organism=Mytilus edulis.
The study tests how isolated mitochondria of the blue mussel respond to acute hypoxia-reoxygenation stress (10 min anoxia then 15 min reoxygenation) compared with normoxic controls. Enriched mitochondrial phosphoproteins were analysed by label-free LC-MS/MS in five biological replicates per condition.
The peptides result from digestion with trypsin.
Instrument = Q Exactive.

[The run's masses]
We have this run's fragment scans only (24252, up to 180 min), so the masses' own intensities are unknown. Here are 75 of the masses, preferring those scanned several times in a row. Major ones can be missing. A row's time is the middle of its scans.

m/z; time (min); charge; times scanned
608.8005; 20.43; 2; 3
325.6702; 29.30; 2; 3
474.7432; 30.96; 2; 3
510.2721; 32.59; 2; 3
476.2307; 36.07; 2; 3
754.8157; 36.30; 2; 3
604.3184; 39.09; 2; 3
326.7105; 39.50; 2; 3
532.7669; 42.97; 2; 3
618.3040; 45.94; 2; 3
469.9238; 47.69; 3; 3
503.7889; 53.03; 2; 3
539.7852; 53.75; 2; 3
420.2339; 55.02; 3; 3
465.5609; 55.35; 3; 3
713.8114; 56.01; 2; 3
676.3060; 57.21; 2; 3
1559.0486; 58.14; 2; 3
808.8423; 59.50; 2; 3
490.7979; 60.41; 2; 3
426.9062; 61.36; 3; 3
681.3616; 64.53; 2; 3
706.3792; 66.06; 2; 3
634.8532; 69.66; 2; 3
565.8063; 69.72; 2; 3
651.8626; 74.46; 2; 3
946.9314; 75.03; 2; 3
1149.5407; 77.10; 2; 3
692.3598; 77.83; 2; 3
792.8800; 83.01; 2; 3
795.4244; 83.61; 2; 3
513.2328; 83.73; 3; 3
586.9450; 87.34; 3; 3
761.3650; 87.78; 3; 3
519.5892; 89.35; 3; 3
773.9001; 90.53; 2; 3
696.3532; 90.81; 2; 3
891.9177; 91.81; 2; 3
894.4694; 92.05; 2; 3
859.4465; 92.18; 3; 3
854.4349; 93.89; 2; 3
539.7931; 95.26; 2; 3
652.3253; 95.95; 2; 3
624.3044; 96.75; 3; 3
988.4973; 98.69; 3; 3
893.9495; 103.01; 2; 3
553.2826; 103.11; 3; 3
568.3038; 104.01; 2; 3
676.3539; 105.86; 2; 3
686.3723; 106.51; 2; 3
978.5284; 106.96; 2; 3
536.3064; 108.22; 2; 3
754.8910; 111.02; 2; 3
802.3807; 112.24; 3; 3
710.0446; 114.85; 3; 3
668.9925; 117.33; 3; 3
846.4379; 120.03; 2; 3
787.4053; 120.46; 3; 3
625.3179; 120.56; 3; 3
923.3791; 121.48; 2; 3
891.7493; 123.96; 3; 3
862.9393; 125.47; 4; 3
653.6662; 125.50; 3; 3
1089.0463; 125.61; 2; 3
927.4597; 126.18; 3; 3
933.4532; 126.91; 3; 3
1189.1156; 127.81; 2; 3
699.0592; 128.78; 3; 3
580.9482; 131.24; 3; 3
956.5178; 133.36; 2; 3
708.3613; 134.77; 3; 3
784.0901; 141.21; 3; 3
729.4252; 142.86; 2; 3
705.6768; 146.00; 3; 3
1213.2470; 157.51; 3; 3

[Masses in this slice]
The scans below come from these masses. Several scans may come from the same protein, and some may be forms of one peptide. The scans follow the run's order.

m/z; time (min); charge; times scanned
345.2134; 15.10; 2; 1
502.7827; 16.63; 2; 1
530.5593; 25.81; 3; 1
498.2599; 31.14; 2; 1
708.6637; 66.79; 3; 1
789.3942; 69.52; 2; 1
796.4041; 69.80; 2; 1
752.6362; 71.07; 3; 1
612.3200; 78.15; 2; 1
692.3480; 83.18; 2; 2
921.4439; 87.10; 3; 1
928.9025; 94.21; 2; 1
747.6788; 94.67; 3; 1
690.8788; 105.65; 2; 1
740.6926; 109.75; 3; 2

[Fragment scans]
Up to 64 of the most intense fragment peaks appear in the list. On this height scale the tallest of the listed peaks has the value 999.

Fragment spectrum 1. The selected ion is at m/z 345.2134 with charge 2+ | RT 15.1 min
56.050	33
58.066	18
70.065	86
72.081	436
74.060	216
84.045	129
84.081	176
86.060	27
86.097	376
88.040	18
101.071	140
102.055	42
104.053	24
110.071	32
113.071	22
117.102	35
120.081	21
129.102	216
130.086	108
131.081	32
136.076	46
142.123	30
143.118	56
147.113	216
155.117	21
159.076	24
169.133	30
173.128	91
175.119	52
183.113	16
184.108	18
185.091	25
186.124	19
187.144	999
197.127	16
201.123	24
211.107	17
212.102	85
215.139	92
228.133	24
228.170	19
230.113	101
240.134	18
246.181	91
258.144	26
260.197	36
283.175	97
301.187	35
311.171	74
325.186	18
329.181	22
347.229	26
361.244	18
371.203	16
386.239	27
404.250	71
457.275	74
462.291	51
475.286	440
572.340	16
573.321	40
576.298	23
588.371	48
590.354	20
Interpreted peaks: 72.081 [V immonium] | 74.060 [a1] | 84.081 [K-NH3 immonium] | 86.097 [L/I immonium] | 129.102 [y1-H2O] | 130.086 [y1-NH3] | 131.081 [int GT-CO] | 147.113 [y1] | 159.076 [int GT] | 173.128 [int TV-CO] | 183.113 [int TV-H2O] | 187.144 [a2] | 197.127 [b2-H2O] | 201.123 [int TV] | 212.102 [int AGT-H2O] | 215.139 [b2] | 228.170 [y2-H2O] | 230.113 [int AGT] | 240.134 [int GTV-H2O] | 246.181 [y2] | 258.144 [int GTV] | 325.186 [b4-H2O] | 329.181 [int AGTV] | 347.229 [y3] | 386.239 [y4-H2O] | 404.250 [y4] | 457.275 [y5-H2O] | 475.286 [y5] | 588.371 [y6]
Interpretation: TLAGTVK
Assignment confidence: 99%

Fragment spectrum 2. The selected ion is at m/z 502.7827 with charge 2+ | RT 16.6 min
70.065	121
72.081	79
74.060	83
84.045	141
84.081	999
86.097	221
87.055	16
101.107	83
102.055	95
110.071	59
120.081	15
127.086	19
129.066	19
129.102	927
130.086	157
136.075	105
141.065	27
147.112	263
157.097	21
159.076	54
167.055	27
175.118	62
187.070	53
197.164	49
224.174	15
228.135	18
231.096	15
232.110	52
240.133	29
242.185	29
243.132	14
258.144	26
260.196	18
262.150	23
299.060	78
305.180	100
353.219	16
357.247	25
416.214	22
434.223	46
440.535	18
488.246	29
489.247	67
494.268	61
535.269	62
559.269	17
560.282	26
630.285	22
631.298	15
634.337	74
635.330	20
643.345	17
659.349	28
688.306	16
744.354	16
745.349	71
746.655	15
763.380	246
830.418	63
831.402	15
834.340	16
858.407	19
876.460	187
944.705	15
Interpreted peaks: 72.081 [V immonium] | 74.060 [T immonium] | 84.045 [E-H2O immonium] | 84.081 [K-NH3 immonium] | 86.097 [L/I immonium] | 101.107 [a1] | 102.055 [E immonium] | 129.102 [y1-H2O] | 130.086 [y1-NH3] | 147.112 [y1] | 224.174 [b2-H2O] | 242.185 [b2] | 305.180 [y3] | 353.219 [b3-H2O] | 416.214 [y4-H2O] | 434.223 [y4] | 494.268 [prec-NH3²⁺] | 535.269 [y5] | 634.337 [y6] | 763.380 [y7] | 876.460 [y8]
Interpretation: KLEVTEGTK
Assignment confidence: 99%

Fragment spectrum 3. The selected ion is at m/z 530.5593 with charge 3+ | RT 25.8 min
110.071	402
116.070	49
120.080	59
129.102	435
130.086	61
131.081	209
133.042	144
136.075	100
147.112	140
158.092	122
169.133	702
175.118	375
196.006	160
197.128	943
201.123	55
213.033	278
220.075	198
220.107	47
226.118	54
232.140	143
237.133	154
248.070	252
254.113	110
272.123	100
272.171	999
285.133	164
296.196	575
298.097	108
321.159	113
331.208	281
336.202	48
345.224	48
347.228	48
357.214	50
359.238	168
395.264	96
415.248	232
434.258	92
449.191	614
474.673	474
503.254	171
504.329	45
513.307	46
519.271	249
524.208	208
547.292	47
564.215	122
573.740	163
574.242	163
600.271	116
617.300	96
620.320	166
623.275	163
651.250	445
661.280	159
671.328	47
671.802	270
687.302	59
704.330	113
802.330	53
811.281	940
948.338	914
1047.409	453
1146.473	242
Interpreted peaks: 110.071 [H immonium] | 133.042 [C(cam) immonium] | 158.092 [y1-NH3] | 169.133 [int PV-CO] | 175.118 [y1] | 197.128 [int PV] | 220.075 [a2] | 232.140 [y2] | 237.133 [int VH] | 248.070 [b2] | 296.196 [int PVV] | 298.097 [int HC(cam)] | 336.202 [int VVH] | 395.264 [int PVVV] | 449.191 [y4] | 474.673 [y8²⁺] | 524.208 [y9²⁺] | 564.215 [y5] | 573.740 [y10²⁺] | 574.242 [y10²⁺ M+1] | 623.275 [y11²⁺] | 651.250 [y6] | 671.802 [y12²⁺] | 811.281 [y7] | 948.338 [y8] | 1047.409 [y9] | 1146.473 [y10]
Interpretation: SC(cam)PVVVHC(cam)SDGC(cam)GR
Assignment confidence: 99%

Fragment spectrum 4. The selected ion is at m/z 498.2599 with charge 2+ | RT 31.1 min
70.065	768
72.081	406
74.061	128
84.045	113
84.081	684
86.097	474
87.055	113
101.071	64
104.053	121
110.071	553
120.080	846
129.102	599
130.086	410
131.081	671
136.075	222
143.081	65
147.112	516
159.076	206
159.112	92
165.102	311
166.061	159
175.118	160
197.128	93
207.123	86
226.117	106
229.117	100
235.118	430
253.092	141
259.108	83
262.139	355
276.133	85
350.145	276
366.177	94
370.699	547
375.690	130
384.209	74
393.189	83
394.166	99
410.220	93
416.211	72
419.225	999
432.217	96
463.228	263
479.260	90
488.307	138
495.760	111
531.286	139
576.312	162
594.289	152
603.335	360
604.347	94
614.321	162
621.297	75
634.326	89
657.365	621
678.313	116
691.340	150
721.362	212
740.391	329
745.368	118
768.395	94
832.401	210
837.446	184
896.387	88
Interpreted peaks: 70.065 [P immonium] | 84.081 [K-NH3 immonium] | 86.097 [L/I immonium] | 110.071 [H immonium] | 129.102 [y1-H2O] | 130.086 [y1-NH3] | 131.081 [a2] | 147.112 [y1] | 159.076 [b2] | 207.123 [int PH-CO] | 229.117 [int DL] | 235.118 [int PH] | 253.092 [int HD] | 262.139 [y2] | 350.145 [int PHD] | 366.177 [int HDL] | 370.699 [y6²⁺] | 393.189 [b4] | 410.220 [y7-H2O²⁺] | 419.225 [y7²⁺] | 463.228 [int PHDL] | 479.260 [int HDLI] | 488.307 [y4] | 576.312 [int PHDLI] | 603.335 [y5] | 621.297 [b6] | 691.340 [int PHDLID] | 740.391 [y6] | 837.446 [y7]
Interpretation: SAPHDLIDK
Assignment confidence: 99%

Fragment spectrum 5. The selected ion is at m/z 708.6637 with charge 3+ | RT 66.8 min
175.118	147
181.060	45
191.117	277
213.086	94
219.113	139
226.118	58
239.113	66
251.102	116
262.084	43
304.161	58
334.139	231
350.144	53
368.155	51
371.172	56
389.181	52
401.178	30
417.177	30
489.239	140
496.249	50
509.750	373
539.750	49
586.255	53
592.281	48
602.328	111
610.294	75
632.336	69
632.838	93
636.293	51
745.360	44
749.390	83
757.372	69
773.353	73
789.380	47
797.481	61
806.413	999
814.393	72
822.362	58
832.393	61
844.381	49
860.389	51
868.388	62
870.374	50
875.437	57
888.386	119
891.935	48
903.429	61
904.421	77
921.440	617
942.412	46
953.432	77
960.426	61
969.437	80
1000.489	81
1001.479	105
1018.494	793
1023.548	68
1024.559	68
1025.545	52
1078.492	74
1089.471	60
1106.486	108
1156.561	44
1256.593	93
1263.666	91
Interpreted peaks: none made
Interpretation: not identified

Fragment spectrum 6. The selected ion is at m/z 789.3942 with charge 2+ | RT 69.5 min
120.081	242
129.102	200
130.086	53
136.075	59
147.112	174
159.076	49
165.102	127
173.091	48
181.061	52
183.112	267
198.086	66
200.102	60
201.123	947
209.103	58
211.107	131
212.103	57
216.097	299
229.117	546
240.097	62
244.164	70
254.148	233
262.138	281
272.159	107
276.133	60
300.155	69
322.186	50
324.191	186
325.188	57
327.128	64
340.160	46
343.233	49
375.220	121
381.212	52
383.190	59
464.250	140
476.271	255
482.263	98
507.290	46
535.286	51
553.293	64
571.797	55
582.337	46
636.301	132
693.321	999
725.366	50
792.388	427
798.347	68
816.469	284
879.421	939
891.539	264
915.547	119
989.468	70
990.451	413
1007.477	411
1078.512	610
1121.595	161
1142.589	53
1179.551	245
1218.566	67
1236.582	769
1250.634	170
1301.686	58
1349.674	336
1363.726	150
Interpreted peaks: 129.102 [y1-H2O] | 130.086 [y1-NH3] | 147.112 [y1] | 159.076 [int GT] | 173.091 [int TA] | 198.086 [int QS-H2O] | 200.102 [int AQ] | 201.123 [a2] | 211.107 [b2-H2O] | 216.097 [int QS] | 229.117 [b2] | 254.148 [int LGT-H2O] | 262.138 [y2] | 272.159 [int LGT] | 324.191 [b3-H2O] | 375.220 [y3] | 381.212 [b4-H2O] | 476.271 [y4] | 482.263 [b5-H2O] | 553.293 [b6-H2O] | 636.301 [y5] | 693.321 [y6] | 792.388 [y7] | 879.421 [y8] | 989.468 [y9-H2O] | 990.451 [y9-NH3] | 1007.477 [y9] | 1078.512 [y10] | 1179.551 [y11] | 1218.566 [y12-H2O] | 1236.582 [y12] | 1349.674 [y13]
Interpretation: EVLGTAQSVGC(cam)TIDK
Assignment confidence: 99%

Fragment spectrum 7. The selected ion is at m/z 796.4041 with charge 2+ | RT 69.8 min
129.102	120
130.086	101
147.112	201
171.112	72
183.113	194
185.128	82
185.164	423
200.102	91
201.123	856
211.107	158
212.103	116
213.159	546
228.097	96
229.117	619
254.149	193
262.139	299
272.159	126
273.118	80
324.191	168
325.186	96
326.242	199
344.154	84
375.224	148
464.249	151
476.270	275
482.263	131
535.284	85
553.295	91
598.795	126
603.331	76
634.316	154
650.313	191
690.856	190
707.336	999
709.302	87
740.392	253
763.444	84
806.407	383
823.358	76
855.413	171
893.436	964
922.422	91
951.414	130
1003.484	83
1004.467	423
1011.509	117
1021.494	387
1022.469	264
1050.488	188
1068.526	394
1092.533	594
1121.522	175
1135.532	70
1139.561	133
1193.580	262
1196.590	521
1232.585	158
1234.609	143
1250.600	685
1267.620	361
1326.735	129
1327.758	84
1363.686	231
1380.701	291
Compared with scan 6, this peptide measures about 14.02 Da heavier. Shared peaks include scan 6's b2, y1, y2, y3 and y4. Moved by the same mass: scan 6's y5 to 650.313, y6 to 707.336, y7 to 806.407, y8 to 893.436, y9 to 1021.494.
Interpreted peaks: 129.102 [y1-H2O] | 130.086 [y1-NH3] | 147.112 [y1] | 171.112 [int LG] | 185.164 [int VL-CO] | 200.102 [int AQ] | 201.123 [a2] | 211.107 [b2-H2O] | 213.159 [int VL] | 229.117 [b2] | 254.149 [int LGT-H2O] | 262.139 [y2] | 272.159 [int LGT] | 324.191 [b3-H2O] | 375.224 [y3] | 476.270 [y4] | 482.263 [b5-H2O] | 553.295 [b6-H2O] | 650.313 [y5] | 707.336 [y6] | 806.407 [y7] | 893.436 [y8] | 1003.484 [y9-H2O] | 1004.467 [y9-NH3] | 1021.494 [y9] | 1092.533 [y10] | 1193.580 [y11] | 1232.585 [y12-H2O] | 1250.600 [y12] | 1363.686 [y13]
Interpretation: EVLGTAQSVGC(pam)TIDK
Assignment confidence: 90%

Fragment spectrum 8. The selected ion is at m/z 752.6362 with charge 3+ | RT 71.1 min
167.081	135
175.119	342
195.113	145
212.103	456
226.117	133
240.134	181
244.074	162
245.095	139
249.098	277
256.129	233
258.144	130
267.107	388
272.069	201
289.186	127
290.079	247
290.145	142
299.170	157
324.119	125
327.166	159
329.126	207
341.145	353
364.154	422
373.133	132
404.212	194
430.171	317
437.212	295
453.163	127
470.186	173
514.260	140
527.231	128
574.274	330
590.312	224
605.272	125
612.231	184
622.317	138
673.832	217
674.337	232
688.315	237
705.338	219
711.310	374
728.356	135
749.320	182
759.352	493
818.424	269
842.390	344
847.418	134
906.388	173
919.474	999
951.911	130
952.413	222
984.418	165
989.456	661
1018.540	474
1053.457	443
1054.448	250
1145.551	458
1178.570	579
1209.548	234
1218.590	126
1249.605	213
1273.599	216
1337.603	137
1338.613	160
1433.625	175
Interpreted peaks: 175.119 [y1] | 272.069 [b2-H2O] | 290.079 [b2] | 290.145 [y2] | 341.145 [int PNE] | 373.133 [int NEE] | 437.212 [y3] | 470.186 [int PNEE] | 527.231 [y8²⁺] | 574.274 [y4] | 605.272 [y10²⁺] | 688.315 [y5] | 749.320 [y13²⁺] | 759.352 [y6] | 842.390 [y7-CH4SO] | 906.388 [y7] | 989.456 [y8-CH4SO] | 1053.457 [y8] | 1145.551 [y10-CH4SO] | 1209.548 [y10] | 1273.599 [y12-CH4SO] | 1337.603 [y12] | 1338.613 [y12 M+1]
Interpretation: EC(cam)PNEEC(cam)GAGVFM(ox)ANHFDR
Assignment confidence: 99%
Further peaks fit a co-eluting peptide: TGPAC(cam)VTLDSVDAAK [z=2] - 256.129 [b3] | 289.186 [y3] | 327.166 [b4] | 404.212 [y4] | 590.312 [y6] | 705.338 [y7] | 818.424 [y8] | 919.474 [y9] | 1018.540 [y10] | 1178.570 [y11] | 1249.605 [y12]

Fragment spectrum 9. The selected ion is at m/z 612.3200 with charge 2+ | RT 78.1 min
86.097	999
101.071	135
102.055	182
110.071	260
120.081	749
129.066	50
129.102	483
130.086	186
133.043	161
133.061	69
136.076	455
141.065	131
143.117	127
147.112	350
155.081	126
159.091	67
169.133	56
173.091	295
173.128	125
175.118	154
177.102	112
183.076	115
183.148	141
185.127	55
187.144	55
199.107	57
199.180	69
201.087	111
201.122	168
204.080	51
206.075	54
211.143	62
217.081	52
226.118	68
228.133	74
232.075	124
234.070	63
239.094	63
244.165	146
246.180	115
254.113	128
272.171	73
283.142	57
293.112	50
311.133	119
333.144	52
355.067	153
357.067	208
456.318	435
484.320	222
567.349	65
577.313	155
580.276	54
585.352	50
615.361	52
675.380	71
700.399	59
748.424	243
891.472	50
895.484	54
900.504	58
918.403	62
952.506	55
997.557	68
Interpreted peaks: 86.097 [L/I immonium] | 101.071 [int AG-CO] | 102.055 [a1] | 120.081 [F immonium] | 129.066 [int AG] | 129.102 [y1-H2O] | 130.086 [y1-NH3] | 136.076 [Y immonium] | 147.112 [y1] | 173.091 [a2] | 183.076 [b2-H2O] | 183.148 [int PI-CO] | 201.087 [b2] | 211.143 [int PI] | 246.180 [y2] | 254.113 [b3-H2O] | 293.112 [int YE] | 311.133 [b4-H2O] | 456.318 [y4] | 567.349 [y5-H2O] | 585.352 [y5] | 748.424 [y6] | 895.484 [y7] | 952.506 [y8]
Interpretation: EAAGFYEPIVK
Assignment confidence: 99%

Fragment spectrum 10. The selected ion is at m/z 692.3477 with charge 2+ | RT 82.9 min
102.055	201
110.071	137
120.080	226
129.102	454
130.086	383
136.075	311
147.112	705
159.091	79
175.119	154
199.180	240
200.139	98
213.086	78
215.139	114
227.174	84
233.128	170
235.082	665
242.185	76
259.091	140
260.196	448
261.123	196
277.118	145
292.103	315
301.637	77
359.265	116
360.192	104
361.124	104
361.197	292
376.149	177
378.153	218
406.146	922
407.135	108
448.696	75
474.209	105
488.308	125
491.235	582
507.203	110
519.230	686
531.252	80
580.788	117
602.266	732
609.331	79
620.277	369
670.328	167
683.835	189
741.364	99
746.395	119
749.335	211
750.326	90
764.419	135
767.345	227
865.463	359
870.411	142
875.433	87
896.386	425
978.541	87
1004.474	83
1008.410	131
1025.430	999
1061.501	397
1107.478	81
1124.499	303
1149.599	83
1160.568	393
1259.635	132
Interpreted peaks: 102.055 [E immonium] | 110.071 [H immonium] | 120.080 [F immonium] | 129.102 [y1-H2O] | 130.086 [y1-NH3] | 147.112 [y1] | 215.139 [int IT] | 235.082 [b2] | 242.185 [y2-H2O] | 259.091 [int EE] | 260.196 [y2] | 277.118 [int FE] | 292.103 [b3] | 301.637 [b6-H2O²⁺] | 359.265 [y3] | 378.153 [a4] | 406.146 [b4] | 448.696 [b8²⁺] | 488.308 [y4] | 491.235 [a5] | 507.203 [int TFEE] | 519.230 [b5] | 602.266 [b6-H2O] | 620.277 [b6] | 683.835 [prec-NH3²⁺] | 749.335 [b7-H2O] | 764.419 [y6] | 767.345 [b7] | 865.463 [y7] | 896.386 [b8] | 978.541 [y8] | 1008.410 [b9-NH3] | 1025.430 [b9] | 1107.478 [b10-NH3] | 1124.499 [b10]
Interpretation: HN(-nh3)GNITFEEVIK
Assignment confidence: 75%
Also possible: anything else (25%)

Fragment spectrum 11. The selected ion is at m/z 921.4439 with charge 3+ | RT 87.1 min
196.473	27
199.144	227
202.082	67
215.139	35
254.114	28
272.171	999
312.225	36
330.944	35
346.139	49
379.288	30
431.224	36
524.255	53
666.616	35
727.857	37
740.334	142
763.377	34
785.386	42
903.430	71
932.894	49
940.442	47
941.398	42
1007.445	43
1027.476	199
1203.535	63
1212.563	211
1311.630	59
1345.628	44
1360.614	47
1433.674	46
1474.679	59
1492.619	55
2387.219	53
Interpreted peaks: 199.144 [b2] | 202.082 [int SN] | 215.139 [int IT] | 272.171 [y2] | 312.225 [b3] | 524.255 [y4] | 740.334 [y6] | 940.442 [y8] | 1027.476 [y9] | 1212.563 [y11] | 1311.630 [y12] | 1433.674 [b14-H2O] | 1474.679 [y13]
Interpretation: VVLSNASNITSSDYVNASSITDHDPR
Assignment confidence: 90%

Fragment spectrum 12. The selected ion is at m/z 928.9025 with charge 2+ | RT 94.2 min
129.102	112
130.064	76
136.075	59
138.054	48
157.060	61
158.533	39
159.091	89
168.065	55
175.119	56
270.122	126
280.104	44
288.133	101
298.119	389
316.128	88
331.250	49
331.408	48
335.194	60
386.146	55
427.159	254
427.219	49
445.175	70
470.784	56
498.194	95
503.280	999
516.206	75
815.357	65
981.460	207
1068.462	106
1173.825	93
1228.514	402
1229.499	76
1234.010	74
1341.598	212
Interpreted peaks: 129.102 [y1-H2O] | 136.075 [Y immonium] | 159.091 [W immonium] | 288.133 [a2] | 298.119 [b2-H2O] | 316.128 [b2] | 335.194 [y3] | 427.159 [b3-H2O] | 445.175 [b3] | 498.194 [b4-H2O] | 503.280 [y5] | 516.206 [b4] | 981.460 [y9] | 1228.514 [y11] | 1341.598 [y12]
Interpretation: EWEALC(cam)SYEADPASTK
Assignment confidence: 90%

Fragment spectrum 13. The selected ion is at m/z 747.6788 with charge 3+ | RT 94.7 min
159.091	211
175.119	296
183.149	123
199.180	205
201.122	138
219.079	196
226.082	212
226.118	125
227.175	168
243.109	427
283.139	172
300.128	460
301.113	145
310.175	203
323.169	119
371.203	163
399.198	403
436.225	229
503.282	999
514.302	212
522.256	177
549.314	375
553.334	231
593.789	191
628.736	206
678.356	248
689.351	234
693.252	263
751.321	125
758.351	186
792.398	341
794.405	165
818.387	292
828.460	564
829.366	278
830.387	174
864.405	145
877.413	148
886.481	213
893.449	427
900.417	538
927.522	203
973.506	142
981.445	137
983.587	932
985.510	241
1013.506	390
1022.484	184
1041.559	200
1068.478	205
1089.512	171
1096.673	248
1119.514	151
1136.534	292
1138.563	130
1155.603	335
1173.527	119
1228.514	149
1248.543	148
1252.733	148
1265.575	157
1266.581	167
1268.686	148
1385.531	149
Relative to scan 12, this peptide measures about 384.22 Da heavier. Shared peaks include scan 12's y5, y9 and y11. Moved by the same mass: that scan's b4 to 900.417 (b7 here).
Interpreted peaks: 159.091 [W immonium] | 201.122 [a2] | 503.282 [y5] | 689.351 [y7] | 818.387 [y8] | 900.417 [b7] | 981.445 [y9] | 985.510 [a8] | 1013.506 [b8] | 1068.478 [y10] | 1173.527 [b9] | 1228.514 [y11]
Interpretation: LDREWEALC(cam)SYEADPASTK
Assignment confidence: 90%

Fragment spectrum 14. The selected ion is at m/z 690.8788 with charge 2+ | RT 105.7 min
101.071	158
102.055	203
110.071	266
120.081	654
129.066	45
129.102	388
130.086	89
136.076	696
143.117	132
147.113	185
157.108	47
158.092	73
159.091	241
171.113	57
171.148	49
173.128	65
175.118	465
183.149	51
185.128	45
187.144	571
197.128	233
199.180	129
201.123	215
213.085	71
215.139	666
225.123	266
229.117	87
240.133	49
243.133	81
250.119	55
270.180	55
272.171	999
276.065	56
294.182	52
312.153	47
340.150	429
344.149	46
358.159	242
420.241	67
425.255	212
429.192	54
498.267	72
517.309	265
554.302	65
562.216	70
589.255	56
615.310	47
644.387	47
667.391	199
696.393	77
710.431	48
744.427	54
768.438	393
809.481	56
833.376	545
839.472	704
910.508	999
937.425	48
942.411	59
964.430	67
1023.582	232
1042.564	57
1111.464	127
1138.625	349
Interpreted peaks: 102.055 [a1] | 110.071 [H immonium] | 157.108 [y1-H2O] | 158.092 [y1-NH3] | 175.118 [y1] | 185.128 [int IA] | 201.123 [int ID-CO] | 215.139 [a2] | 225.123 [b2-H2O] | 229.117 [int ID] | 243.133 [b2] | 340.150 [b3-H2O] | 358.159 [b3] | 420.241 [y7²⁺] | 425.255 [y3] | 554.302 [y4] | 667.391 [y5] | 768.438 [y6] | 839.472 [y7] | 910.508 [y8] | 1023.582 [y9] | 1138.625 [y10]
Interpretation: EIDIAATLEHIR
Assignment confidence: 99%
Further peaks fit a co-eluting peptide: VGIYDPFSDDPR [z=2] - 270.180 [b3] | 272.171 [y2] | 589.255 [y5] | 833.376 [y7] | 1111.464 [y9]

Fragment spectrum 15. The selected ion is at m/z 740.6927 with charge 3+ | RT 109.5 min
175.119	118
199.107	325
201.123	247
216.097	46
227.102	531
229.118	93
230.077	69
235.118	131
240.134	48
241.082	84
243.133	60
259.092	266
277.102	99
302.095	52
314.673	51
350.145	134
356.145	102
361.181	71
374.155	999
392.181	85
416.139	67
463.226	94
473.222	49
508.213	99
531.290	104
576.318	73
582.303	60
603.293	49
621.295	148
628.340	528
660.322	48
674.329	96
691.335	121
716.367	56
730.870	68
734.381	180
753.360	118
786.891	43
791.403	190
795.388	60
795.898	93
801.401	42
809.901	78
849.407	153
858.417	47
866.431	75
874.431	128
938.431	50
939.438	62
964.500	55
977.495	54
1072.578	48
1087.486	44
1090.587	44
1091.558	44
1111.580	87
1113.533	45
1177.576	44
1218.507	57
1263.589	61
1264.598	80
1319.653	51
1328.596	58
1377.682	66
Interpreted peaks: 259.092 [y2-H2O] | 277.102 [y2] | 302.095 [int DGE] | 350.145 [int PHD] | 356.145 [y3-H2O] | 374.155 [y3] | 416.139 [int NDGE] | 463.226 [int PHDL] | 473.222 [y4] | 508.213 [b5] | 603.293 [b6-H2O] | 621.295 [b6] | 660.322 [b12²⁺] | 691.335 [int PHDLID] | 716.367 [b7-H2O] | 734.381 [b7] | 753.360 [b14²⁺] | 809.901 [b15²⁺] | 849.407 [b8] | 874.431 [b16²⁺] | 977.495 [b9] | 1072.578 [b10-H2O] | 1090.587 [b10] | 1319.653 [b12]
Interpretation: SAPHDLIDKINDGELEVPEE
Assignment confidence: 99%

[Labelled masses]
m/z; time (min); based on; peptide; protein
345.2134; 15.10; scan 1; TLAGTVK; Large ribosomal subunit protein uL11 (A0A8S3RQP1)
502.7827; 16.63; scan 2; KLEVTEGTK; Coiled-coil domain-containing protein 189 (A0A8S3U9V2)
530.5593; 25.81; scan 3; SC(cam)PVVVHC(cam)SDGC(cam)GR; PTPRN (A0A8S3TLW6)
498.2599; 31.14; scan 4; SAPHDLIDK; Large ribosomal subunit protein uL11 (A0A8S3RQP1)
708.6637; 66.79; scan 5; unassigned; -
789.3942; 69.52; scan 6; EVLGTAQSVGC(cam)TIDK; Large ribosomal subunit protein uL11 (A0A8S3RQP1)
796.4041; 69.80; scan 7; EVLGTAQSVGC(pam)TIDK; Large ribosomal subunit protein uL11 (A0A8S3RQP1)
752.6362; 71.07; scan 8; EC(cam)PNEEC(cam)GAGVFM(ox)ANHFDR; Ubiquitin-ribosomal protein eS31 fusion protein (A0A8S3VEA7)
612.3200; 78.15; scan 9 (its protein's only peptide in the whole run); EAAGFYEPIVK; Tetratricopeptide repeat protein 30 (A0A8S3S9G4) (rests on one peptide)
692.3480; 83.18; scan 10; HN(-nh3)GNITFEEVIK (uncertain); Large ribosomal subunit protein uL11 (A0A8S3RQP1), if the peptide is right
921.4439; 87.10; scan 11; VVLSNASNITSSDYVNASSITDHDPR; PTPRN (A0A8S3TLW6)
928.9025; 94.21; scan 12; EWEALC(cam)SYEADPASTK; PTPRN (A0A8S3TLW6)
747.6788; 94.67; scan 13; LDREWEALC(cam)SYEADPASTK; PTPRN (A0A8S3TLW6)
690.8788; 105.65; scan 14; EIDIAATLEHIR; PTPRN (A0A8S3TLW6)
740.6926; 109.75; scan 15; SAPHDLIDKINDGELEVPEE; Large ribosomal subunit protein uL11 (A0A8S3RQP1)

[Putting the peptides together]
- Scans 1, 4, 6, 7 and 15: 4 peptides of Large ribosomal subunit protein uL11 (MEDL_23283, A0A8S3RQP1). These scans cover residues 124-165 of its 165 residues. Scan 10 may belong here too.
- Scans 3, 11, 12, 13 and 14: 5 peptides of PTPRN (MEDL_47293, A0A8S3TLW6). These scans cover residues 663-681, 705-730, 856-869 and 889-900 of its 933 residues.